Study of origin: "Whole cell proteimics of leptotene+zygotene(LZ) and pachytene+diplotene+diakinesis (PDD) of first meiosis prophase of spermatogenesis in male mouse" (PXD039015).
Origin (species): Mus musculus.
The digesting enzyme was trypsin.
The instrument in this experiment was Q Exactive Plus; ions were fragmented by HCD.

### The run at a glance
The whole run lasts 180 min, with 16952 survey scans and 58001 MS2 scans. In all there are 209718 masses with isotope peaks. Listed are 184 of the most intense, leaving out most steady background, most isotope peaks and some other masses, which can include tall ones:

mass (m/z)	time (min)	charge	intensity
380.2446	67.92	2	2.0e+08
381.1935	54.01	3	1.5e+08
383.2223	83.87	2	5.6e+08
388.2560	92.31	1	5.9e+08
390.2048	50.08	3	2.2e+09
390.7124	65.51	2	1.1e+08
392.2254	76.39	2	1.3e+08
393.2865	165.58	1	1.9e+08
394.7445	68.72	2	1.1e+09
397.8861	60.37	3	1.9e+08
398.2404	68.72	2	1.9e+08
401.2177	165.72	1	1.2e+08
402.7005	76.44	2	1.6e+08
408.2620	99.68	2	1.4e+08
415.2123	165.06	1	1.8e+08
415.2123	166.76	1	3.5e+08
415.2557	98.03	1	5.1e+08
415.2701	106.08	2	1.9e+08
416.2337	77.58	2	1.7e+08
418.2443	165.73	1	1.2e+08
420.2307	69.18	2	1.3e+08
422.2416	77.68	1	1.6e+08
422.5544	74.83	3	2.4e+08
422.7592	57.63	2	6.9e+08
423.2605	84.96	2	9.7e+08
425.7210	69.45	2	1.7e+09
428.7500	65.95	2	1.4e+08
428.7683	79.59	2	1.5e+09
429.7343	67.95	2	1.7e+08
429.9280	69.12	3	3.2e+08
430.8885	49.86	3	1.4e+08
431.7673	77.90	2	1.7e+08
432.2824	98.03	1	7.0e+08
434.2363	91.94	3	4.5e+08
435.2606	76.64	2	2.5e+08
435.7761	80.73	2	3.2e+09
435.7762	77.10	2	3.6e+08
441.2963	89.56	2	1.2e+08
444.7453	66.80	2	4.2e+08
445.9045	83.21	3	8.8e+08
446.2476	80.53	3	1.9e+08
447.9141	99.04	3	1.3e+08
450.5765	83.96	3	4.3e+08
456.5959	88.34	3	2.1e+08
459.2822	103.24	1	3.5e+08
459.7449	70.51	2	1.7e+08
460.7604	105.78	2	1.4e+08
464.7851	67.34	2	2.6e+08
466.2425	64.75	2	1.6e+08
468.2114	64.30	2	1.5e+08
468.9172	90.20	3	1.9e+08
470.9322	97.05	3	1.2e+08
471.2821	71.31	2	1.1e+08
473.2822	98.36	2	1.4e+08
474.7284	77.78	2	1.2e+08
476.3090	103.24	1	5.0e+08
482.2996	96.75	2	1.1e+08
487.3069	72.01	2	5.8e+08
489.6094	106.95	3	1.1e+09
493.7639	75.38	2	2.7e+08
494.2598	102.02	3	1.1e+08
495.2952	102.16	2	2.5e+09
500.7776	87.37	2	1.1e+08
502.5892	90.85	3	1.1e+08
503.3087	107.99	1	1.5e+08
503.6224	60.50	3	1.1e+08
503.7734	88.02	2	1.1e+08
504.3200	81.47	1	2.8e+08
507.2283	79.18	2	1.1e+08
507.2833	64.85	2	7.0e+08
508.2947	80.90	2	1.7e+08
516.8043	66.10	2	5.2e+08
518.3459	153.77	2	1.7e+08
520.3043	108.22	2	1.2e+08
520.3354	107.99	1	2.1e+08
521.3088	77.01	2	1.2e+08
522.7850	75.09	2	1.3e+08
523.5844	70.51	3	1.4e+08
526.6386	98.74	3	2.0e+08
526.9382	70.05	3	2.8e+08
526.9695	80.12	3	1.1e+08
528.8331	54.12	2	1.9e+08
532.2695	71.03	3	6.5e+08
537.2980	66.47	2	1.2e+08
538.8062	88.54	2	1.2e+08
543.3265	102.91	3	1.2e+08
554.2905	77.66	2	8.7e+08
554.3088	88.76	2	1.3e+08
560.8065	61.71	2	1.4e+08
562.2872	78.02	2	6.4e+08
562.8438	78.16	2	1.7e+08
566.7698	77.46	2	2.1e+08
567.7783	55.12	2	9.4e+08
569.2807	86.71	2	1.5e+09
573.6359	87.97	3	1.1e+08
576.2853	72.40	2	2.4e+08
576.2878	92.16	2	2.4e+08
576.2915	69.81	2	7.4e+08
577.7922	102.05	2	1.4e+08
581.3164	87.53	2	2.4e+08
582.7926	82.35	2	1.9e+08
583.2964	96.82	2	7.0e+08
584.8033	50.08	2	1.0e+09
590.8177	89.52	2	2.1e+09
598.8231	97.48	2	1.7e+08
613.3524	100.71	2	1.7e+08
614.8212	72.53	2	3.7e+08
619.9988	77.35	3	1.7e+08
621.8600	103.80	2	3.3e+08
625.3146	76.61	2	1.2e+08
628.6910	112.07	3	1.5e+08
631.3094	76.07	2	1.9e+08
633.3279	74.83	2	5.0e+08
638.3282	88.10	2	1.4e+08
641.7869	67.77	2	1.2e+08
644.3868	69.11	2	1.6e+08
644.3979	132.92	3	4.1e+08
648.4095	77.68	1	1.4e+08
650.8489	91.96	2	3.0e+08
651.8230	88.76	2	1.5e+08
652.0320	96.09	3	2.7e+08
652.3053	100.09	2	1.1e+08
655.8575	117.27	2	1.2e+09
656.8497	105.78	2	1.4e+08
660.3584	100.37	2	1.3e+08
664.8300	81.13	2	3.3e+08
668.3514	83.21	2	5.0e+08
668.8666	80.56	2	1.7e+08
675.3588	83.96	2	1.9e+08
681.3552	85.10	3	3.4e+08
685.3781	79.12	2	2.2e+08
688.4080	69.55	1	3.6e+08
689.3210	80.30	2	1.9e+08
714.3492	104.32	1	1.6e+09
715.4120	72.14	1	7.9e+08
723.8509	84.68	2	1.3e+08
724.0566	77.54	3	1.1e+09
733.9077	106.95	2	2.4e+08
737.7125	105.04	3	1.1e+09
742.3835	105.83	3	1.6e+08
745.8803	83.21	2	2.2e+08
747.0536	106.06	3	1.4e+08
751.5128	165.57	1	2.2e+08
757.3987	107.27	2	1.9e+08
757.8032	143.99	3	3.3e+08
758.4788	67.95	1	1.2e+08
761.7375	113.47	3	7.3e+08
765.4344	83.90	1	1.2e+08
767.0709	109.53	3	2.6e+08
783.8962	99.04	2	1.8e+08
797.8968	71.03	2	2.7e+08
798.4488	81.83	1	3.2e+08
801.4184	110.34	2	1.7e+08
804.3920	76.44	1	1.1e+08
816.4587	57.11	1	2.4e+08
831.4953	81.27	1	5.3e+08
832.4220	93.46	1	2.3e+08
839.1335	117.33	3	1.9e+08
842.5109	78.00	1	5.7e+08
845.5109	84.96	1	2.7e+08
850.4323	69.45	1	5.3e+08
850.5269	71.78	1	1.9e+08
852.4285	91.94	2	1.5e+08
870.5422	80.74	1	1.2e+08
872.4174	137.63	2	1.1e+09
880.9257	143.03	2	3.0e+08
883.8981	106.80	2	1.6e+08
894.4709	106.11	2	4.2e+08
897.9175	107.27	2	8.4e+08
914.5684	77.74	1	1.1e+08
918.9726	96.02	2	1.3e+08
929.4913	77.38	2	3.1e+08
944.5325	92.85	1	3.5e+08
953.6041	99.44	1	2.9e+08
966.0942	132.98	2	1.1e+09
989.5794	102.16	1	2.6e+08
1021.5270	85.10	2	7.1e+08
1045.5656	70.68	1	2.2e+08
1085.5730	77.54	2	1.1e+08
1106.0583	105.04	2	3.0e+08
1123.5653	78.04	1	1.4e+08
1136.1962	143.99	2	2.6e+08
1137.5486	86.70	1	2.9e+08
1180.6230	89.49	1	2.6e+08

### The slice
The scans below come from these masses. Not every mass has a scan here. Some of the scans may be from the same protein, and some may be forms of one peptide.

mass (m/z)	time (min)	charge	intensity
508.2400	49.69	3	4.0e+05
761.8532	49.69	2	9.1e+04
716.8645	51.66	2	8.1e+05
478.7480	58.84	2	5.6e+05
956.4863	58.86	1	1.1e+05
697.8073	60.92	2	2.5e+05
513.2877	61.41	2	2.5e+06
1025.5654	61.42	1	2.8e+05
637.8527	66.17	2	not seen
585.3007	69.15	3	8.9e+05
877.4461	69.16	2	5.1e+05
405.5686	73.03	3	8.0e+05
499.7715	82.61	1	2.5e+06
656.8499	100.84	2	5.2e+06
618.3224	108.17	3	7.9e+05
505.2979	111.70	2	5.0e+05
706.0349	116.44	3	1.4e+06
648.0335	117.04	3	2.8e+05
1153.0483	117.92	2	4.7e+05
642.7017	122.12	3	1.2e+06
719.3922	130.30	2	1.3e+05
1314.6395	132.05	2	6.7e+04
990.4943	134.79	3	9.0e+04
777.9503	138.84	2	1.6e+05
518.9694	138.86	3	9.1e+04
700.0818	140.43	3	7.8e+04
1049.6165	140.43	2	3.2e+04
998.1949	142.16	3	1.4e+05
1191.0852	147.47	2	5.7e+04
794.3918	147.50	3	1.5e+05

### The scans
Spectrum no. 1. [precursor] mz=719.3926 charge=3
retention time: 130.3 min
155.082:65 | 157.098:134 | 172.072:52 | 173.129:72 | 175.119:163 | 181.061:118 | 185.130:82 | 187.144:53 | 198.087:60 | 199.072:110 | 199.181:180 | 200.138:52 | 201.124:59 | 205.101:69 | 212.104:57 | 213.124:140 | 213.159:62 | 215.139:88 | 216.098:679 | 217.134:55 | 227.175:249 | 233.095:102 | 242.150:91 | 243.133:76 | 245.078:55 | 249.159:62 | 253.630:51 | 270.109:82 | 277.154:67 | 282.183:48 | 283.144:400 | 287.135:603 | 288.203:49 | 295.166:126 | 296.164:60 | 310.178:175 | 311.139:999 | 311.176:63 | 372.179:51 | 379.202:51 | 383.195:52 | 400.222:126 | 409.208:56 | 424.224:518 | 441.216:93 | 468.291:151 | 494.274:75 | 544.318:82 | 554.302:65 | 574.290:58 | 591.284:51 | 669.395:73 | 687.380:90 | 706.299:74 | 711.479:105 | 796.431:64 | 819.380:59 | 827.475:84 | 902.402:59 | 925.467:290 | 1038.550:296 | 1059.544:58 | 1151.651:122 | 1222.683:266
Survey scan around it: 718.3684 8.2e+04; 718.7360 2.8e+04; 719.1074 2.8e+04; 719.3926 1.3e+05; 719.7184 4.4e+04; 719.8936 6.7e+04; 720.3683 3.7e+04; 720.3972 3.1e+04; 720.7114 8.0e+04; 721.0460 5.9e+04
Peptide matches:
1) IVAEFRSQ[Deamidated]ALIEELLMYK isolated at M+2 (prob. 60%)
2) IVAEFRSQALIEELLMYK isolated at M+3 (prob. 25%)
From: Regulation of nuclear pre-mRNA domain-containing protein 2 (Rprd2, Q6NXI6)
Explained peaks, assuming the first: 213.16 [b2], 310.18 [y2], 441.22 [y3], 554.30 [y4], 796.43 [y6], 925.47 [y7], 1038.55 [y8], 1151.65 [y9], 1222.68 [y10]

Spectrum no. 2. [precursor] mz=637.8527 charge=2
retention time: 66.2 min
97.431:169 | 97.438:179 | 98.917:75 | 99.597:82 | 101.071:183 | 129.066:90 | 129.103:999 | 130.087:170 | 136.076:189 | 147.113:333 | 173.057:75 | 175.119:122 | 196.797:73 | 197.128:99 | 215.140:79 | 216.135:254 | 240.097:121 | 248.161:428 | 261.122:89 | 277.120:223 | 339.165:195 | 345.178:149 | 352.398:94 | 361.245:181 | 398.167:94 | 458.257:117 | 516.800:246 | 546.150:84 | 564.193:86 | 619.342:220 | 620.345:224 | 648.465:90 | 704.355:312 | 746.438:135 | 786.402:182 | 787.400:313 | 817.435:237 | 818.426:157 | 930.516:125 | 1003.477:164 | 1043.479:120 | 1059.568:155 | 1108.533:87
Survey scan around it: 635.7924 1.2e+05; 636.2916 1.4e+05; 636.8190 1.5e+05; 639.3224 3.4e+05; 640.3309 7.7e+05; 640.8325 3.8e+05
Peptide matches:
1) SKELLSVENQK (prob. 99%)
From: CAP-Gly domain-containing linker protein 1 (Clip1, Q922J3)
Explained peaks: 101.07 [Q immonium], 129.10 [y1-H2O], 130.09 [y1-NH3], 147.11 [y1], 216.14 [b2], 345.18 [b3], 458.26 [b4], 704.36 [y6], 817.44 [y7], 930.52 [y8], 1059.57 [y9]

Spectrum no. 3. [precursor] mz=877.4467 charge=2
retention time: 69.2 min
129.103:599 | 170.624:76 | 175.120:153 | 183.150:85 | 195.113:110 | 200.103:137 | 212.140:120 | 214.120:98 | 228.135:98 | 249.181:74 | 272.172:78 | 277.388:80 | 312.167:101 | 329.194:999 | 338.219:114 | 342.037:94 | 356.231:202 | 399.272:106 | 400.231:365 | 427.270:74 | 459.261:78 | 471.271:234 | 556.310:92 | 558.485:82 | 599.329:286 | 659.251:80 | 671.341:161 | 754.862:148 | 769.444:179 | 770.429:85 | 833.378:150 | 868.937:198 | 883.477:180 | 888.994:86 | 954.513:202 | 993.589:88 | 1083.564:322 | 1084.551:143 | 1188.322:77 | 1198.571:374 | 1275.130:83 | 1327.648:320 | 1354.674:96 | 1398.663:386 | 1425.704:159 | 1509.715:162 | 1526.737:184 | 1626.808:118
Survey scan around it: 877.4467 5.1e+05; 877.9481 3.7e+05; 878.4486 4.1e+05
Peptide matches:
1) KVQAEDEANGLQAAPGR (prob. 99%)
From: CAP-Gly domain-containing linker protein 1 (Clip1, Q922J3)
Explained peaks: 175.12 [y1], 200.10 [internal QA], 228.14 [internal VQ], 312.17 [y3-NH3], 329.19 [y3], 338.22 [b3-H2O], 356.23 [b3], 399.27 [a4], 400.23 [y4], 427.27 [b4], 471.27 [y5], 556.31 [b5], 599.33 [y6], 671.34 [b6], 754.86 [y15-H2O^2], 769.44 [y8], 868.94 [p-NH3^2], 883.48 [y9], 954.51 [y10], 1083.56 [y11], 1198.57 [y12], 1327.65 [y13], 1354.67 [b13], 1398.66 [y14], 1425.70 [b14], 1509.72 [y15-NH3], 1526.74 [y15]

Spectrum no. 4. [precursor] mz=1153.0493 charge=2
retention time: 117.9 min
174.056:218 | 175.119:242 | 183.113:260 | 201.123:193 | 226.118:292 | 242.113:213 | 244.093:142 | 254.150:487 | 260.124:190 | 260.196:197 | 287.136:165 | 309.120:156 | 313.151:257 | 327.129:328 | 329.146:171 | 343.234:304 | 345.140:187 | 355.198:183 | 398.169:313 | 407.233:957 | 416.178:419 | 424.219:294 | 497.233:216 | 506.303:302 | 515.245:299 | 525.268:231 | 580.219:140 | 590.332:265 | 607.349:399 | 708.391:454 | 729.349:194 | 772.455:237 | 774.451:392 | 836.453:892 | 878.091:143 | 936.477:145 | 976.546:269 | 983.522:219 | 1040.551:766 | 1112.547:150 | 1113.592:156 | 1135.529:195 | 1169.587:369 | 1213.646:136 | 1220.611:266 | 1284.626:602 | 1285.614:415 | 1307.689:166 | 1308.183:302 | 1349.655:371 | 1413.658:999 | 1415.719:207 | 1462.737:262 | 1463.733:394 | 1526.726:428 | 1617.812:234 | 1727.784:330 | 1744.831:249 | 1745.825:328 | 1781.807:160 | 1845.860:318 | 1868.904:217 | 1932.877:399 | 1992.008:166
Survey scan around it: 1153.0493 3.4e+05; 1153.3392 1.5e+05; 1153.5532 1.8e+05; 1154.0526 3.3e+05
Peptide matches: unassigned

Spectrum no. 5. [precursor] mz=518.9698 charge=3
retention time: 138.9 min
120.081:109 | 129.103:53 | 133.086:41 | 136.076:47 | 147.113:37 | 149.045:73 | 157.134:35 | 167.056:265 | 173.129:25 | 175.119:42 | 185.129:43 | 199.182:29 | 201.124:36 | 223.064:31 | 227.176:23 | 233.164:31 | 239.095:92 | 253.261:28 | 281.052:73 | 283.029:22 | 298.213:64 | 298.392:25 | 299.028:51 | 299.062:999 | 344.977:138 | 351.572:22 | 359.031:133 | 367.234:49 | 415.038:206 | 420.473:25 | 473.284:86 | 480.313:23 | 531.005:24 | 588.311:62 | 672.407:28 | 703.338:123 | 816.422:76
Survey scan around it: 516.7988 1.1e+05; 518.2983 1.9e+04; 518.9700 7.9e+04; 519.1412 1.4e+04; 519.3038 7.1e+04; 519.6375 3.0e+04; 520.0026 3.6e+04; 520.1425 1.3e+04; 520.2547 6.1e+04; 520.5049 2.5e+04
Peptide matches:
1) IALLQSLLDDANLR (prob. 99%)
From: Protein Hook homolog 3 (Hook3, Q8BUK6)
Explained peaks: 157.13 [a2], 175.12 [y1], 185.13 [b2], 298.21 [b3], 473.28 [y4], 588.31 [y5], 703.34 [y6], 816.42 [y7]

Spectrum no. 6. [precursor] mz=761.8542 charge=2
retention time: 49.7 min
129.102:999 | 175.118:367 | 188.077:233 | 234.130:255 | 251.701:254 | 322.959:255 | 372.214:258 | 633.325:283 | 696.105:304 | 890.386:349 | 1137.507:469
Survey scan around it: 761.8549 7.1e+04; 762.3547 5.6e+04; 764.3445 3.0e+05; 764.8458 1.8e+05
Peptide matches:
1) KADASSSQDSELER (prob. 60%)
From: Protein phosphatase EYA3 (Eya3, P97480), if the peptide is right
Explained peaks: 175.12 [y1], 633.33 [y5], 890.39 [b9], 1137.51 [y10]

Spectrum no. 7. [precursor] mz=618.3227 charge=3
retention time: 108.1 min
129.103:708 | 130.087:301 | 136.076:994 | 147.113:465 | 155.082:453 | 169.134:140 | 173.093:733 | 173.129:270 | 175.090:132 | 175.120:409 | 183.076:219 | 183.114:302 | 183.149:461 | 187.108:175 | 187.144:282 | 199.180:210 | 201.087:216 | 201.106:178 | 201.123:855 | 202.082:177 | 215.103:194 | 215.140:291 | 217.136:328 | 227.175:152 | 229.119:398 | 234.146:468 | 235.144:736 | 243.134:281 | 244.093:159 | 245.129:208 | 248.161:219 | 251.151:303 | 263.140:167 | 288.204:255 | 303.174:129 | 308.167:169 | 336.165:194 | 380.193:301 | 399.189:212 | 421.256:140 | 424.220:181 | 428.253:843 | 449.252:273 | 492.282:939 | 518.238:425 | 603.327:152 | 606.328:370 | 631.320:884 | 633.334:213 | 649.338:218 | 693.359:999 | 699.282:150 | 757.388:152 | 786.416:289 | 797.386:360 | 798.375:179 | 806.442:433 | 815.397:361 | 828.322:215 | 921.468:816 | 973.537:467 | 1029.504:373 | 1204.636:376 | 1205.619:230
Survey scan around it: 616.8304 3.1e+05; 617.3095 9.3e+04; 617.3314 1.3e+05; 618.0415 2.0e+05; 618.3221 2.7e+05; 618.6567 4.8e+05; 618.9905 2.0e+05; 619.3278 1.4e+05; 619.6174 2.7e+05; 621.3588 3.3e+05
Peptide matches:
1) EAPTHLPSVDLSNPFTK (prob. 99%)
From: Regulation of nuclear pre-mRNA domain-containing protein 2 (Rprd2, Q6NXI6)
Explained peaks: 129.10 [y1-H2O], 130.09 [y1-NH3], 147.11 [y1], 173.09 [a2], 183.08 [b2-H2O], 201.09 [b2], 248.16 [y2], 336.17 [internal PTH], 399.19 [b4], 449.25 [internal PTHL], 492.28 [y4], 518.24 [b5-H2O], 606.33 [y5], 631.32 [b6-H2O], 633.33 [internal PTHLPS], 649.34 [b6], 693.36 [y6], 806.44 [y7], 815.40 [b8-H2O], 921.47 [y8], 1029.50 [b10-H2O], 1204.64 [y11]

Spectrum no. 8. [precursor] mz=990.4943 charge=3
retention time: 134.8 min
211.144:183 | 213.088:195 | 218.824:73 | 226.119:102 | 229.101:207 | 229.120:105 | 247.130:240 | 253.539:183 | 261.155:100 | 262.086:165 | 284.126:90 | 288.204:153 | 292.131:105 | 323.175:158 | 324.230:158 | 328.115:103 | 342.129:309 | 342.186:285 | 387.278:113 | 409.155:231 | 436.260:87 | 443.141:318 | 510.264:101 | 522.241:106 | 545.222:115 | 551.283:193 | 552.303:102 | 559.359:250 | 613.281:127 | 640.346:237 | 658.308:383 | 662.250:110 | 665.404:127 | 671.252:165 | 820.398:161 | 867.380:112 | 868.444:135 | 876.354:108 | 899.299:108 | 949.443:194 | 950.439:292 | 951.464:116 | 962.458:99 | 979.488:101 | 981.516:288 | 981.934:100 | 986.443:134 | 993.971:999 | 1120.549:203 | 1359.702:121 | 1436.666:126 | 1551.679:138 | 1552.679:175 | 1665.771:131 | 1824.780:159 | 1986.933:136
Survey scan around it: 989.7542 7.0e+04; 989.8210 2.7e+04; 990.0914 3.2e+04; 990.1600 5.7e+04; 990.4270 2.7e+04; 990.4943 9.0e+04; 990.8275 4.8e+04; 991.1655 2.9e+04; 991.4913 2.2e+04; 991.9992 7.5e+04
Peptide matches:
1) MGQPMLPILPPQLDSNDSETEDATVLR isolated at M+2 (prob. 90%)
From: FK506-binding protein 15 (Fkbp15, Q6P9Q6)
Explained peaks: 288.20 [y2], 323.18 [internal PPQ], 324.23 [internal LPI], 342.19 [internal PML], 436.26 [internal LPPQ], 545.22 [b5], 551.28 [internal PPQLD], 559.36 [y5], 658.31 [b6], 665.40 [internal PMLPIL], 868.44 [b8], 993.97 [y18^2], 1120.55 [y10], 1436.67 [y13], 1551.68 [y14], 1552.68 [y14+i], 1986.93 [y18]

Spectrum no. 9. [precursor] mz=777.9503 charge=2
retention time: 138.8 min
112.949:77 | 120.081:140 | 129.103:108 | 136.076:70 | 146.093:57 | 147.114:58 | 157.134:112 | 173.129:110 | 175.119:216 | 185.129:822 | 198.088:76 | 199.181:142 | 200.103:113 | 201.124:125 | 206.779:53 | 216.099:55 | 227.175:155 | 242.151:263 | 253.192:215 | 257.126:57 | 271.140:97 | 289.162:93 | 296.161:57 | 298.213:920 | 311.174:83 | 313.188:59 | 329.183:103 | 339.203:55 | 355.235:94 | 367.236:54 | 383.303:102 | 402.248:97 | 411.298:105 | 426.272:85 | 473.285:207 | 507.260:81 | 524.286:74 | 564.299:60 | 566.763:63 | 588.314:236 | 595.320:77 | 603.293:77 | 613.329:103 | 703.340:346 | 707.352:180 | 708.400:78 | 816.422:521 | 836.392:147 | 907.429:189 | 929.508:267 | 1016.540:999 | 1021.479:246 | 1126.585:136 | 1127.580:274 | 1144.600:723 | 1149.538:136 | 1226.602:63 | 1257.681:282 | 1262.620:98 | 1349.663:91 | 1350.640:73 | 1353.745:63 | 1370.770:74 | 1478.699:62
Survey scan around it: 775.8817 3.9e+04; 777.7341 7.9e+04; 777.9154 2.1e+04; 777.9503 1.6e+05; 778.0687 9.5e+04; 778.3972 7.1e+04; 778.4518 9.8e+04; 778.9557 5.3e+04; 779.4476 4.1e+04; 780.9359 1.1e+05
The same neutral mass as scan 5, at another charge and at about the same time. Shared peaks include that scan's b2, b3, y1, y4, y5, y6 and y7.
Peptide matches:
1) IALLQSLLDDANLR (prob. 99%)
From: Protein Hook homolog 3 (Hook3, Q8BUK6)
Explained peaks: 157.13 [a2], 173.13 [internal SL-CO], 175.12 [y1], 185.13 [b2], 198.09 [internal QS-H2O], 199.18 [internal LL-CO], 201.12 [internal SL], 216.10 [internal QS], 227.18 [internal LL], 242.15 [internal LQ], 298.21 [b3], 311.17 [internal LQS-H2O], 329.18 [internal LQS], 355.24 [internal LLQ], 383.30 [a4], 402.25 [y3], 411.30 [b4], 426.27 [internal ALLQ], 473.29 [y4], 588.31 [y5], 703.34 [y6], 816.42 [y7], 929.51 [y8], 1016.54 [y9], 1126.59 [y10-H2O], 1127.58 [y10-NH3], 1144.60 [y10], 1257.68 [y11], 1353.75 [y12-NH3], 1370.77 [y12]

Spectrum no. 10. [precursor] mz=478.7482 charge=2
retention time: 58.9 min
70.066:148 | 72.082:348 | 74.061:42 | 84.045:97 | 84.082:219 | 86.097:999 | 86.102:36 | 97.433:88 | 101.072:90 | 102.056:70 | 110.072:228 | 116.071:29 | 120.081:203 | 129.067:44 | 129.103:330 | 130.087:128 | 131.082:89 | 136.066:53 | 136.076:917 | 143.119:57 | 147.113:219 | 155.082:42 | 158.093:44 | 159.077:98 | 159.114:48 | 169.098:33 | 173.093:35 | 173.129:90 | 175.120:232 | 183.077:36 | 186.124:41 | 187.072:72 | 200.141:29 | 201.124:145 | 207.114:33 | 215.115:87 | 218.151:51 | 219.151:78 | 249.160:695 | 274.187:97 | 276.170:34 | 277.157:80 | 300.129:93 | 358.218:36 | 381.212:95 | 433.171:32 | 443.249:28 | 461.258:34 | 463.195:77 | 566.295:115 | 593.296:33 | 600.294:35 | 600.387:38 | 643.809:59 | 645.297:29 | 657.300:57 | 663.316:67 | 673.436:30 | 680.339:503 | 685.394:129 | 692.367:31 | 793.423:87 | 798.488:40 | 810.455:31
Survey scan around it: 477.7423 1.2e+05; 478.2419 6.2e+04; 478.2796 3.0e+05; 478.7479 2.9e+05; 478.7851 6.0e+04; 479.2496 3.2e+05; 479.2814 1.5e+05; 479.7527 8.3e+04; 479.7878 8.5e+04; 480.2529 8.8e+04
Peptide matches:
1) YINGQYAK (prob. 99%)
From: FK506-binding protein 15 (Fkbp15, Q6P9Q6)
Explained peaks: 84.05 [Q-NH3 immonium], 84.08 [K-NH3 immonium], 86.10 [L/I immonium], 101.07 [Q immonium], 129.10 [y1-H2O], 130.09 [y1-NH3], 136.08 [Y immonium], 147.11 [y1], 200.14 [y2-H2O], 201.12 [y2-NH3], 218.15 [y2], 249.16 [a2], 277.16 [b2], 300.13 [internal NGQ], 381.21 [y3], 463.20 [internal NGQY], 566.30 [y5], 663.32 [y6-NH3], 680.34 [y6], 793.42 [y7]

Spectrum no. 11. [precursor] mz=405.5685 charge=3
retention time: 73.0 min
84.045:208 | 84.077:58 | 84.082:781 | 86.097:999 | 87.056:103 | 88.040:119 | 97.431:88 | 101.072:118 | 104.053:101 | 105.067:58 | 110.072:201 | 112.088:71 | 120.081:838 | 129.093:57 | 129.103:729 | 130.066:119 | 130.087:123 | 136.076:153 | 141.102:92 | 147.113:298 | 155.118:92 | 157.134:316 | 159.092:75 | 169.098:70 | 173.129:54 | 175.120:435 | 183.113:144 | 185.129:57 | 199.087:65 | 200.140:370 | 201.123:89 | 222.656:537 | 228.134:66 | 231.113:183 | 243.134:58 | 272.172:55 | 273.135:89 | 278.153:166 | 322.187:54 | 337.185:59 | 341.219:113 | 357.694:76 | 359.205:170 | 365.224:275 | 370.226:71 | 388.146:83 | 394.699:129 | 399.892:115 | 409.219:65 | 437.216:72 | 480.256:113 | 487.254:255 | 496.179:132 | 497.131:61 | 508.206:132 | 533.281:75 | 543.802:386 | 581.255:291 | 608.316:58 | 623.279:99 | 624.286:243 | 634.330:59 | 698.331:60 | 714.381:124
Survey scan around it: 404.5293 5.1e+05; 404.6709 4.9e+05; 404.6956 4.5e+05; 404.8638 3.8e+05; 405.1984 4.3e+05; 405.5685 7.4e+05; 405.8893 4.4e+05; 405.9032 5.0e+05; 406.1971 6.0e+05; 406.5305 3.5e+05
Peptide matches:
1) KLEDLGDLRR (prob. 99%)
From: Protein Hook homolog 3 (Hook3, Q8BUK6)
Explained peaks: 84.05 [E-H2O immonium], 84.08 [K-NH3 immonium], 86.10 [L/I immonium], 88.04 [D immonium], 112.09 [R-NH3 immonium], 175.12 [y1], 222.66 [y3^2], 365.22 [y6^2], 399.89 [p-NH3^3], 487.25 [y8^2], 543.80 [y9^2]
Probable second peptide in the scan: HDADGLQASFR, 3+, precursor 406.20. Ions: 322.19 [y2], 409.22 [y3], 480.26 [y4], 496.18 [b5], 608.32 [y5]

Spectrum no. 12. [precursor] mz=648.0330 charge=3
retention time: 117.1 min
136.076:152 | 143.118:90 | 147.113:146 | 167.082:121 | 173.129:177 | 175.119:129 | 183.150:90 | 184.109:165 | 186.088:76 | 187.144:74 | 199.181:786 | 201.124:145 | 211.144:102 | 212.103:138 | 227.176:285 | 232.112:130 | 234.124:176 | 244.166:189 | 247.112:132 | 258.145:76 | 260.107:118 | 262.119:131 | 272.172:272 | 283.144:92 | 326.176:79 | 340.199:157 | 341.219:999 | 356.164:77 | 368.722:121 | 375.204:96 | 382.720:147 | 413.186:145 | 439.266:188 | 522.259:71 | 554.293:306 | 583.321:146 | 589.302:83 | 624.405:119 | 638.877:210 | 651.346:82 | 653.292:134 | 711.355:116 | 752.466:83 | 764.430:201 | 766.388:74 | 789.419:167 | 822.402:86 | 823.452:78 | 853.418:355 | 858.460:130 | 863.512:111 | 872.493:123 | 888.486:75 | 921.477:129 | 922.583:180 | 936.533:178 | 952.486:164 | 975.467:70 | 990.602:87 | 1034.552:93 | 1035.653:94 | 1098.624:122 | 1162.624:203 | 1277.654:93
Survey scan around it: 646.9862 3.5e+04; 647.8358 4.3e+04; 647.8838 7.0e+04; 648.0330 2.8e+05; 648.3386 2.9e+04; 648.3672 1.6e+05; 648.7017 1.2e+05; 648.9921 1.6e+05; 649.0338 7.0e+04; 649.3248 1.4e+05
Peptide matches:
1) ILPNKVDPLVSLMM[Oxidation]VEK (prob. 95%)
From: 26S proteasome regulatory subunit 8 (Psmc5, P62196)
Explained peaks: 147.11 [y1], 199.18 [a2], 227.18 [b2], 258.15 [y2-H2O], 340.20 [internal PNK], 439.27 [b8^2], 522.26 [y4], 554.29 [internal PNKVD], 589.30 [y5-CH4SO], 651.35 [internal PNKVDP], 766.39 [y6], 789.42 [y7-CH4SO], 853.42 [y7], 858.46 [y15^2], 888.49 [y8-CH4SO], 952.49 [y8], 990.60 [b9], 1098.62 [y10-CH4SO], 1162.62 [y10], 1277.65 [y11]

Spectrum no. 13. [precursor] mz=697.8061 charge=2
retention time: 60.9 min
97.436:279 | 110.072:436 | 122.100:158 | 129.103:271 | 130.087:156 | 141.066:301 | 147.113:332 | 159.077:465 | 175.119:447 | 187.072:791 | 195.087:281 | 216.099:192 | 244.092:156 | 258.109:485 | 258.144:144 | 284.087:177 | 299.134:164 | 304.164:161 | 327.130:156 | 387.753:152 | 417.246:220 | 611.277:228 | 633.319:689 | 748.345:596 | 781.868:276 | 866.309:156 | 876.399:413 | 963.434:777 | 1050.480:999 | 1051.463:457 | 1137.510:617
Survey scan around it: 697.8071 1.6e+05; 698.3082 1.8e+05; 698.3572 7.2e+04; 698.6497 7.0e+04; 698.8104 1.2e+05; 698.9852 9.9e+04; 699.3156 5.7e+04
Peptide matches:
1) ADASSSQDSELER (prob. 99%)
From: Protein phosphatase EYA3 (Eya3, P97480)
Explained peaks: 159.08 [a2], 175.12 [y1], 187.07 [b2], 216.10 [internal SQ], 244.09 [internal QD], 258.11 [b3], 304.16 [y2], 327.13 [b4-H2O], 417.25 [y3], 633.32 [y5], 748.35 [y6], 876.40 [y7], 963.43 [y8], 1050.48 [y9], 1137.51 [y10]

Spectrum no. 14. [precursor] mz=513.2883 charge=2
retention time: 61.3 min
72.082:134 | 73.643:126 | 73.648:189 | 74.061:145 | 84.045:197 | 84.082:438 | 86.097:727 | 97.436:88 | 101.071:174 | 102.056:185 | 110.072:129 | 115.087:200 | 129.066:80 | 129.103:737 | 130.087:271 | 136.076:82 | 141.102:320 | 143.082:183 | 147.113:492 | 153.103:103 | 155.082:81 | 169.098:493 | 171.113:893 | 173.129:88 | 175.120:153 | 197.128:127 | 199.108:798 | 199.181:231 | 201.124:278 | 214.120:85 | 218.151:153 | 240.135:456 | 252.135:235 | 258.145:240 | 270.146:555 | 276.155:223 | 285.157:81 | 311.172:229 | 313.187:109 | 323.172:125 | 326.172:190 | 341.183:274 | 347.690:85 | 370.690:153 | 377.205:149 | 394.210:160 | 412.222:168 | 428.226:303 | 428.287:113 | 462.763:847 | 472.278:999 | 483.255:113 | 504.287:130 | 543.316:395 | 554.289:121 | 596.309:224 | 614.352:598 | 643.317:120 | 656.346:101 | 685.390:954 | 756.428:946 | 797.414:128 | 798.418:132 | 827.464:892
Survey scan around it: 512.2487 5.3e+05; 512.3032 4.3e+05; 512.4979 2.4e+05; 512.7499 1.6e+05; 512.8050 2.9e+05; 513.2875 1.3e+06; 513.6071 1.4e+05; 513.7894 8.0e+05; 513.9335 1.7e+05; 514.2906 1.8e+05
Peptide matches:
1) TPAAAAAPVEK (prob. 99%)
From: CAP-Gly domain-containing linker protein 1 (Clip1, Q922J3)
Explained peaks: 72.08 [V immonium], 74.06 [a1], 84.05 [E-H2O immonium], 84.08 [K-NH3 immonium], 102.06 [E immonium], 115.09 [internal AA-CO], 129.10 [y1-H2O], 130.09 [y1-NH3], 141.10 [internal PA-CO], 143.08 [internal AA], 147.11 [y1], 169.10 [internal PA], 171.11 [a2], 197.13 [internal PV], 199.11 [b2], 214.12 [internal AAA], 240.14 [internal PAA], 252.14 [b3-H2O], 258.15 [y2-H2O], 270.15 [b3], 276.16 [y2], 285.16 [internal AAAA], 311.17 [internal PAAA], 313.19 [a4], 323.17 [b4-H2O], 326.17 [internal PVE], 341.18 [b4], 394.21 [b5-H2O], 412.22 [b5], 462.76 [y10^2], 472.28 [y4], 483.26 [b6], 543.32 [y5], 614.35 [y6], 685.39 [y7], 756.43 [y8], 827.46 [y9]

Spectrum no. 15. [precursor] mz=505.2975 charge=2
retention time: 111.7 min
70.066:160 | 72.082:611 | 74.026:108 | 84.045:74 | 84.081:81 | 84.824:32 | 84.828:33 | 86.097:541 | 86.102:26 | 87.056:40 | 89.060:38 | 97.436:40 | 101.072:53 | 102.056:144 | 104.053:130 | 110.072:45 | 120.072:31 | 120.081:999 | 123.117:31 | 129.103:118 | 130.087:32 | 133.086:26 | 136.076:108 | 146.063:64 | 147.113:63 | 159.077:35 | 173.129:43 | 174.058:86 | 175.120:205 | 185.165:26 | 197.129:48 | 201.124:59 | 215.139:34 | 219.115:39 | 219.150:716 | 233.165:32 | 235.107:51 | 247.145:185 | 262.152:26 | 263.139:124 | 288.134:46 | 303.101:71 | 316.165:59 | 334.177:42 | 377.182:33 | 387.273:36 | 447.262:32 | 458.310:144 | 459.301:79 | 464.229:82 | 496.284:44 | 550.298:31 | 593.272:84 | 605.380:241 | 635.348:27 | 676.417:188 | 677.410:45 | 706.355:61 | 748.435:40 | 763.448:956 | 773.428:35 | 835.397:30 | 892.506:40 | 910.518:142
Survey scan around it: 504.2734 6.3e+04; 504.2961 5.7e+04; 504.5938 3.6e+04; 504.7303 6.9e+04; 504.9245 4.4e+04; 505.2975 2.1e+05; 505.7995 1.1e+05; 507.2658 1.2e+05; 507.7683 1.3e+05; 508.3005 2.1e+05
Peptide matches:
1) VFSAFALVR (prob. 99%)
From: Peroxisomal membrane protein PEX13 (Pex13, Q9D0K1)
Explained peaks: 72.08 [V immonium], 86.10 [L/I immonium], 120.08 [F immonium], 159.08 [internal SA], 175.12 [y1], 219.12 [internal AF], 219.15 [a2], 235.11 [internal FS], 247.15 [b2], 316.17 [b3-H2O], 334.18 [b3], 377.18 [internal SAFA], 387.27 [y3], 458.31 [y4], 605.38 [y5], 676.42 [y6], 763.45 [y7], 892.51 [y8-H2O], 910.52 [y8]

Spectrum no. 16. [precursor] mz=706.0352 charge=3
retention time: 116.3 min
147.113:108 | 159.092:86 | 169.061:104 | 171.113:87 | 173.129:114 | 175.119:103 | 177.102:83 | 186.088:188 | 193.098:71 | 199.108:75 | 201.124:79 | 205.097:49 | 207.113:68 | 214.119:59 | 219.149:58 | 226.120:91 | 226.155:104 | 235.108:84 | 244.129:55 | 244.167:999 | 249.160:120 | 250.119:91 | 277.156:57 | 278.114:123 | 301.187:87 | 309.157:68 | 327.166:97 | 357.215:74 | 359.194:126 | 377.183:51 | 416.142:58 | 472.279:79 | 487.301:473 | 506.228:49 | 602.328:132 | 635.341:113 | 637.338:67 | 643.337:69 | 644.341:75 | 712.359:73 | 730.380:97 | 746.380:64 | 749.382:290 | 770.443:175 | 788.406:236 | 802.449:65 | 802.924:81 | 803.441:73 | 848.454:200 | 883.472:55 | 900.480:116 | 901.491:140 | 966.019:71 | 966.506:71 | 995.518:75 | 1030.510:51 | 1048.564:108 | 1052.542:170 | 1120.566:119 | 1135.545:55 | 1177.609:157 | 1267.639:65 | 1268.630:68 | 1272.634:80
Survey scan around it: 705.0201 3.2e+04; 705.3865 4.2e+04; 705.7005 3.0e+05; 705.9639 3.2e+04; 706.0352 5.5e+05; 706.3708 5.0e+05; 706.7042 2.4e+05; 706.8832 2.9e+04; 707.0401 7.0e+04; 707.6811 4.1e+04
Peptide matches:
1) ANPTQLNTVEFLWDPSKR (prob. 99%)
From: Alpha-globin transcription factor CP2 (Tfcp2, Q9ERA0)
Explained peaks: 159.09 [W immonium], 169.06 [b2-NH3], 175.12 [y1], 186.09 [b2], 309.16 [internal PTQ-H2O], 327.17 [internal PTQ], 487.30 [y4], 602.33 [y5], 644.34 [y16^3], 746.38 [y12^2], 788.41 [y6], 802.92 [y13^2], 883.47 [y7-H2O], 901.49 [y7], 1048.56 [y8], 1177.61 [y9]
Probable second peptide in the scan: DKITGQSLGYGFVNYIDPK, 3+, precursor 705.70. Ions: 147.11 [y1], 244.13 [b2], 244.17 [y2], 357.22 [b3], 359.19 [y3], 472.28 [y4], 635.34 [y5], 730.38 [b7], 749.38 [y6], 848.45 [y7], 900.48 [b9], 995.52 [y8], 1052.54 [y9], 1120.57 [b11], 1267.64 [b12], 1272.63 [y11]

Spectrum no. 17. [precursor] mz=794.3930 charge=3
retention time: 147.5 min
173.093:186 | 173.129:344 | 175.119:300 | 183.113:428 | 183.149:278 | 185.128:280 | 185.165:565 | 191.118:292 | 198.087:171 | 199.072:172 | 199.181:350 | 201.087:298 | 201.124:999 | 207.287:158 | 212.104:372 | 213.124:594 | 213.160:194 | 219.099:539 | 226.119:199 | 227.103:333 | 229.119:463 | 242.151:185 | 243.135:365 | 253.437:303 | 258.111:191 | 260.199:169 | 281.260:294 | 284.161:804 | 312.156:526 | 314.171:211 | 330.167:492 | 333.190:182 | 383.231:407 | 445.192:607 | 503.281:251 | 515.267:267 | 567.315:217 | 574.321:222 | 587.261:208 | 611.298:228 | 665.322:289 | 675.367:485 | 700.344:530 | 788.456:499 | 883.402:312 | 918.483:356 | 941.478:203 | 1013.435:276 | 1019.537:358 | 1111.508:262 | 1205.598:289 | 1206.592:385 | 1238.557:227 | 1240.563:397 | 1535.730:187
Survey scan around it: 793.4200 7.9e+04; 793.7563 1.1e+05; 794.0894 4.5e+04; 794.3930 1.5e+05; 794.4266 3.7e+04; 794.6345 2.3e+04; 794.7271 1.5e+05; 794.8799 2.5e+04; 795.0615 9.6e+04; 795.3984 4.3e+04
Peptide matches:
1) LSEVAEAIQTVEVEVAHMPEAE (prob. 90%)
From: Zinc finger and BTB domain-containing protein 11 (Zbtb11, G5E8B9)
Explained peaks: 173.13 [a2], 183.11 [b2-H2O], 201.09 [y2-H2O], 201.12 [b2], 219.10 [y2], 312.16 [b3-H2O], 314.17 [internal EAI], 330.17 [b3], 445.19 [y4], 611.30 [b6-H2O], 700.34 [b7], 883.40 [y8], 941.48 [b9], 1111.51 [y10], 1240.56 [y11]
Probable second peptide in the scan: VLSSMSSELLALETELTAAEGVK, 3+, precursor 793.42. Ions: 213.16 [b2], 503.28 [y5], 574.32 [y6], 675.37 [y7], 788.46 [y8]

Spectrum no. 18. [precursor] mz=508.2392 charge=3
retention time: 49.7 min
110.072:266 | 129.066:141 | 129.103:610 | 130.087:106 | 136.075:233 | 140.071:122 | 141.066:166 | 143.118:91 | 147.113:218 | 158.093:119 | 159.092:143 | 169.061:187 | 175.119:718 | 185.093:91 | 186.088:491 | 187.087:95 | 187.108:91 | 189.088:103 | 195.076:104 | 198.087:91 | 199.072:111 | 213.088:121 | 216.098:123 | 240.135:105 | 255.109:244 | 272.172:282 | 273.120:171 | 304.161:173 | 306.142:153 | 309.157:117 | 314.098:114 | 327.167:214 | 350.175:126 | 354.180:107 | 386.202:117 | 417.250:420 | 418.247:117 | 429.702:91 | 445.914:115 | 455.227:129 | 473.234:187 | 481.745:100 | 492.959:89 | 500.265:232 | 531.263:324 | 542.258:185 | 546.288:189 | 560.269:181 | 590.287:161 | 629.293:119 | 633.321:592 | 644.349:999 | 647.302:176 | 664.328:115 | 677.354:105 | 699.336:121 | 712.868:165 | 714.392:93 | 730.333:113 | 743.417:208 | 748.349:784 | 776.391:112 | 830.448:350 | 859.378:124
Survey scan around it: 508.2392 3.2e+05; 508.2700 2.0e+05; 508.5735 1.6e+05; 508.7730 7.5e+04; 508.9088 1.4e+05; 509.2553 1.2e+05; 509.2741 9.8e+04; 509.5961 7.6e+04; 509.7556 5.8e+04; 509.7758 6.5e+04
Relative to scan 13, this peptide measures about 128.10 Da heavier. Recurring here: that scan's y1, y2, y3, y5 and y6. Moved by the same mass: that scan's b3 to 386.20 (b4 here).
Peptide matches:
1) KADASSSQDSELER (prob. 99%)
From: Protein phosphatase EYA3 (Eya3, P97480)
Explained peaks: 158.09 [y1-NH3], 175.12 [y1], 185.09 [b4-NH3^2], 304.16 [y2], 386.20 [b4], 417.25 [y3], 429.70 [y7-H2O^2], 455.23 [b5-H2O], 473.23 [b5], 542.26 [b6-H2O], 546.29 [y4], 560.27 [b6], 629.29 [b7-H2O], 633.32 [y5], 647.30 [b7], 730.33 [y6-H2O], 748.35 [y6], 859.38 [y7-NH3]

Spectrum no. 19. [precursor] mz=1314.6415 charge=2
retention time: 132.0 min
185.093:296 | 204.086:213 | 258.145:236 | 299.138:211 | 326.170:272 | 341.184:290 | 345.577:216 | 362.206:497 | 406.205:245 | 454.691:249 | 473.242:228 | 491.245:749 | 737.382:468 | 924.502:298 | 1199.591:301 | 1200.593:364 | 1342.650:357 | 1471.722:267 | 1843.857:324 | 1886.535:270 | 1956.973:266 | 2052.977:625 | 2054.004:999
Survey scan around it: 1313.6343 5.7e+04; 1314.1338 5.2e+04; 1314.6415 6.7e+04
Peptide matches:
1) GVTTTNPLDEQEAAFESVFVETNK isolated at M+2 (prob. 90%)
From: Peroxisomal membrane protein PEX13 (Pex13, Q9D0K1)
Explained peaks: 258.15 [b3], 326.17 [internal PLD], 341.18 [b4-H2O], 362.21 [y3], 491.25 [y4], 737.38 [y6], 1199.59 [y10], 1200.59 [y10+i], 2052.98 [y18]

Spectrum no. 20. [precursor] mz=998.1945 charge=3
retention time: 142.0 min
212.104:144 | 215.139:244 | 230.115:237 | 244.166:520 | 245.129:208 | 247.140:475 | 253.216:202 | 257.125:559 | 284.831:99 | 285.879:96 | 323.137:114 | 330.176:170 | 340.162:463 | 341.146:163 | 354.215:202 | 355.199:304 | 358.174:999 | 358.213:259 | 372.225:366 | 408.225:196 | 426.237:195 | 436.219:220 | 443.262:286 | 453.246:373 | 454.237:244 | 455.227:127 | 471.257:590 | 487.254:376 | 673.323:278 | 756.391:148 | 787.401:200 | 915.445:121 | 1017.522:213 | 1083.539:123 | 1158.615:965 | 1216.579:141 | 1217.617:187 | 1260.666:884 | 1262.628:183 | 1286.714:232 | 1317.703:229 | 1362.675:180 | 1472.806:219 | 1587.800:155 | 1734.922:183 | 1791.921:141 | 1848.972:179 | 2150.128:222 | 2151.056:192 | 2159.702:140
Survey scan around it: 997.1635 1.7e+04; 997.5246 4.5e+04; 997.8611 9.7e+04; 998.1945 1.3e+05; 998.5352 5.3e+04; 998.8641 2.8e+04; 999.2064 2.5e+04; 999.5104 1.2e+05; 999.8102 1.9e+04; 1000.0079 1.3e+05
Peptide matches: no confident match

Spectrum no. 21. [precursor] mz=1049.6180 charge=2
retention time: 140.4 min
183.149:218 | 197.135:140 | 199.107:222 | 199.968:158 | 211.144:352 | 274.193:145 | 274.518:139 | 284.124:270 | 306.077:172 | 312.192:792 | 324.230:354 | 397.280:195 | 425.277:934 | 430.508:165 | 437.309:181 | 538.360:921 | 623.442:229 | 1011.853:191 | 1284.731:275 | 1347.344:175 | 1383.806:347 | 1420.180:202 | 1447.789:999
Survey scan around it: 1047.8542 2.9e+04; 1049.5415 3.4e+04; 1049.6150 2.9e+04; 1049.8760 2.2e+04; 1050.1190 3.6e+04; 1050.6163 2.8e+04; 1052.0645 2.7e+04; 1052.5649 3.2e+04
Peptide matches:
1) TPIIIIPAATTSLITM[Oxidation]LNAK (prob. 90%)
From: Parafibromin (Cdc73, Q8JZM7)
Explained peaks: 183.15 [internal PI-CO], 199.11 [b2], 211.14 [internal PI], 312.19 [b3], 324.23 [internal PII], 397.28 [a4], 425.28 [b4], 538.36 [b5], 1447.79 [y14]

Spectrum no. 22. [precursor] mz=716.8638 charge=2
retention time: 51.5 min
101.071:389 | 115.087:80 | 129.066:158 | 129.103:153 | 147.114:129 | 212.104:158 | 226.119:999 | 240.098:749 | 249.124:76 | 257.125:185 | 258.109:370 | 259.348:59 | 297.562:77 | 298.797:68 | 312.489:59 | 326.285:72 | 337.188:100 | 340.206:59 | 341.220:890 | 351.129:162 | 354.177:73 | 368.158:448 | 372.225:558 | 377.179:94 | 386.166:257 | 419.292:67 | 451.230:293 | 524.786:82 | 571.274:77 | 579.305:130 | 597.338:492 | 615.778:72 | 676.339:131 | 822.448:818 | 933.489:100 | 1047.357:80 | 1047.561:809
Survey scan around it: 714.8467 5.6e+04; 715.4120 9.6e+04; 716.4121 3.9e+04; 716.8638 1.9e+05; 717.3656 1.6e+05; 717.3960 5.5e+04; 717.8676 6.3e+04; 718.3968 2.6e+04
Peptide matches:
1) EQQPQPQPQPQK (prob. 99%)
From: Alpha-globin transcription factor CP2 (Tfcp2, Q9ERA0)
Explained peaks: 101.07 [Q immonium], 129.10 [y1-H2O], 147.11 [y1], 226.12 [internal QP], 240.10 [b2-H2O], 257.13 [internal QQ], 258.11 [b2], 354.18 [internal QQP], 368.16 [b3-H2O], 372.23 [y3], 386.17 [b3], 451.23 [internal QPQP], 597.34 [y5], 676.34 [internal PQPQPQ], 822.45 [y7], 933.49 [y8-NH3], 1047.56 [y9]

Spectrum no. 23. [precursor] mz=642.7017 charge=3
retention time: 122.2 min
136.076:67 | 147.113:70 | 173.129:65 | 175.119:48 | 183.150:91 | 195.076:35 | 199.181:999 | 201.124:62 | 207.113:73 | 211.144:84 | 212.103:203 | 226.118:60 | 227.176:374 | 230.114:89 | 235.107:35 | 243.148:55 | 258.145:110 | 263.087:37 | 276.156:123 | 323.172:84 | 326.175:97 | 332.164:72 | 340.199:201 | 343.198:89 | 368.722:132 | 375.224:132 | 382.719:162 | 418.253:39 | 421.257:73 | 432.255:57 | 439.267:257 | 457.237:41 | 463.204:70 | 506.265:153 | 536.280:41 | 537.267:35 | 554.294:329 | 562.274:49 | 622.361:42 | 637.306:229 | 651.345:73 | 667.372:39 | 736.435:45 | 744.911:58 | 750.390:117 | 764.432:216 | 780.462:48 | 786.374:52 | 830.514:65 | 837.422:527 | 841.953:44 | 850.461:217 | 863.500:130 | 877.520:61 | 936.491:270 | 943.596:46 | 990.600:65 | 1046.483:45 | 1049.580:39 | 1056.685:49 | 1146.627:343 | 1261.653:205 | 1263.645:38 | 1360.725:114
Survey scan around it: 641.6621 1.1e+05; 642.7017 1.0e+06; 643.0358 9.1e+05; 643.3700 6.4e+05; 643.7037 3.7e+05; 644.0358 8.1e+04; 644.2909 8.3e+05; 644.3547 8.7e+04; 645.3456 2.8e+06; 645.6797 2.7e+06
Against scan 12, the neutral mass is about 15.99 Da lighter. Recurring here: that scan's b2, b9 and y1. Moved by the same mass: scan 12's y4 to 506.27, y6 to 750.39, y7 to 837.42, y8 to 936.49, y10 to 1146.63.
Peptide matches:
1) ILPNKVDPLVSLMMVEK (prob. 99%)
From: 26S proteasome regulatory subunit 8 (Psmc5, P62196)
Explained peaks: 147.11 [y1], 173.13 [internal SL-CO], 183.15 [internal LP-CO], 199.18 [a2], 201.12 [internal SL], 211.14 [internal LP], 212.10 [internal PN], 227.18 [b2], 243.15 [internal NK], 258.15 [y2-H2O], 263.09 [internal MM], 276.16 [y2], 332.16 [internal SLM], 340.20 [internal PNK], 343.20 [internal KVD], 375.22 [y3], 439.27 [internal PNKV], 463.20 [internal SLMM], 506.27 [y4], 554.29 [internal PNKVD], 637.31 [y5], 651.35 [internal PNKVDP], 744.91 [y13^2], 750.39 [y6], 780.46 [b7], 837.42 [y7], 841.95 [y15-NH3^2], 850.46 [y15^2], 877.52 [b8], 936.49 [y8], 990.60 [b9], 1049.58 [y9], 1146.63 [y10], 1261.65 [y11], 1360.73 [y12]

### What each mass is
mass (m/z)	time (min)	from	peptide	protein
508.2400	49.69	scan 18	KADASSSQDSELER	Eya3
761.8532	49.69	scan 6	KADASSSQDSELER (uncertain)	Eya3, if the peptide is right
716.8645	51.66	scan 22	EQQPQPQPQPQK	Tfcp2
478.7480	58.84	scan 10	YINGQYAK	Fkbp15
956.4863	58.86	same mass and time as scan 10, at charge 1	YINGQYAK	Fkbp15
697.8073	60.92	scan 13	ADASSSQDSELER	Eya3
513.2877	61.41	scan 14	TPAAAAAPVEK	Clip1
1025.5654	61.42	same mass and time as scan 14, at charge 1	TPAAAAAPVEK	Clip1
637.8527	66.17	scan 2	SKELLSVENQK	Clip1
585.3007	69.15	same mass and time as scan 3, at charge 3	KVQAEDEANGLQAAPGR	Clip1
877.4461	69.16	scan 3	KVQAEDEANGLQAAPGR	Clip1
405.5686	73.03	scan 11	KLEDLGDLRR	Hook3
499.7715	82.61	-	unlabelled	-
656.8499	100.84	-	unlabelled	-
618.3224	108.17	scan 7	EAPTHLPSVDLSNPFTK	Rprd2
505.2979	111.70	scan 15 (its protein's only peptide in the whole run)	VFSAFALVR	Pex13 (rests on one peptide)
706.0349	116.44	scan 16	ANPTQLNTVEFLWDPSKR	Tfcp2
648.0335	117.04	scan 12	ILPNKVDPLVSLMM[Oxidation]VEK	Psmc5
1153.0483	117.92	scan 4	unlabelled	-
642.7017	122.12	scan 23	ILPNKVDPLVSLMMVEK	Psmc5
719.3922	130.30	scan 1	IVAEFRSQ[Deamidated]ALIEELLMYK isolated at M+2 (uncertain)	Rprd2
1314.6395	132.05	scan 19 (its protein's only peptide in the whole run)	GVTTTNPLDEQEAAFESVFVETNK isolated at M+2	Pex13 (rests on one peptide)
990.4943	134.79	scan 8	MGQPMLPILPPQLDSNDSETEDATVLR isolated at M+2	Fkbp15
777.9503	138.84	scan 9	IALLQSLLDDANLR	Hook3
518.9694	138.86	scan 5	IALLQSLLDDANLR	Hook3
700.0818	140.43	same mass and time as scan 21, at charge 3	TPIIIIPAATTSLITM[Oxidation]LNAK	Cdc73
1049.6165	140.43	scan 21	TPIIIIPAATTSLITM[Oxidation]LNAK	Cdc73
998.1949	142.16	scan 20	unlabelled	-
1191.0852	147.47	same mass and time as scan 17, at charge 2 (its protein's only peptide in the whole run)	LSEVAEAIQTVEVEVAHMPEAE	Zbtb11 (rests on one peptide)
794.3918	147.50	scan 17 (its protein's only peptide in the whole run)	LSEVAEAIQTVEVEVAHMPEAE	Zbtb11 (rests on one peptide)

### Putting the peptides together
- Scans 1 and 7: 2 peptides of Regulation of nuclear pre-mRNA domain-containing protein 2 (Rprd2, Q6NXI6). These scans cover residues 202-219 and 1248-1264 of its 1469 residues.
- Scans 2, 3 and 14: 3 peptides of CAP-Gly domain-containing linker protein 1 (Clip1, Q922J3). These scans cover residues 25-35, 127-143 and 1093-1103 of its 1391 residues.
- Scans 5, 9 and 11: 2 peptides of Protein Hook homolog 3 (Hook3, Q8BUK6). These scans cover residues 326-335 and 489-502 of its 718 residues.
- Scans 8 and 10: 2 peptides of FK506-binding protein 15 (Fkbp15, Q6P9Q6). These scans cover residues 84-91 and 369-395 of its 1216 residues.
- Scans 13 and 18: 2 peptides of Protein phosphatase EYA3 (Eya3, P97480). These scans cover residues 228-241 of its 510 residues. Scan 6 may belong here too.
- Scans 15 and 19: 2 peptides of Peroxisomal membrane protein PEX13 (Pex13, Q9D0K1). These scans cover residues 180-188 and 365-388 of its 405 residues.
- Scans 16 and 22: 2 peptides of Alpha-globin transcription factor CP2 (Tfcp2, Q9ERA0). These scans cover residues 165-182 and 403-414 of its 502 residues.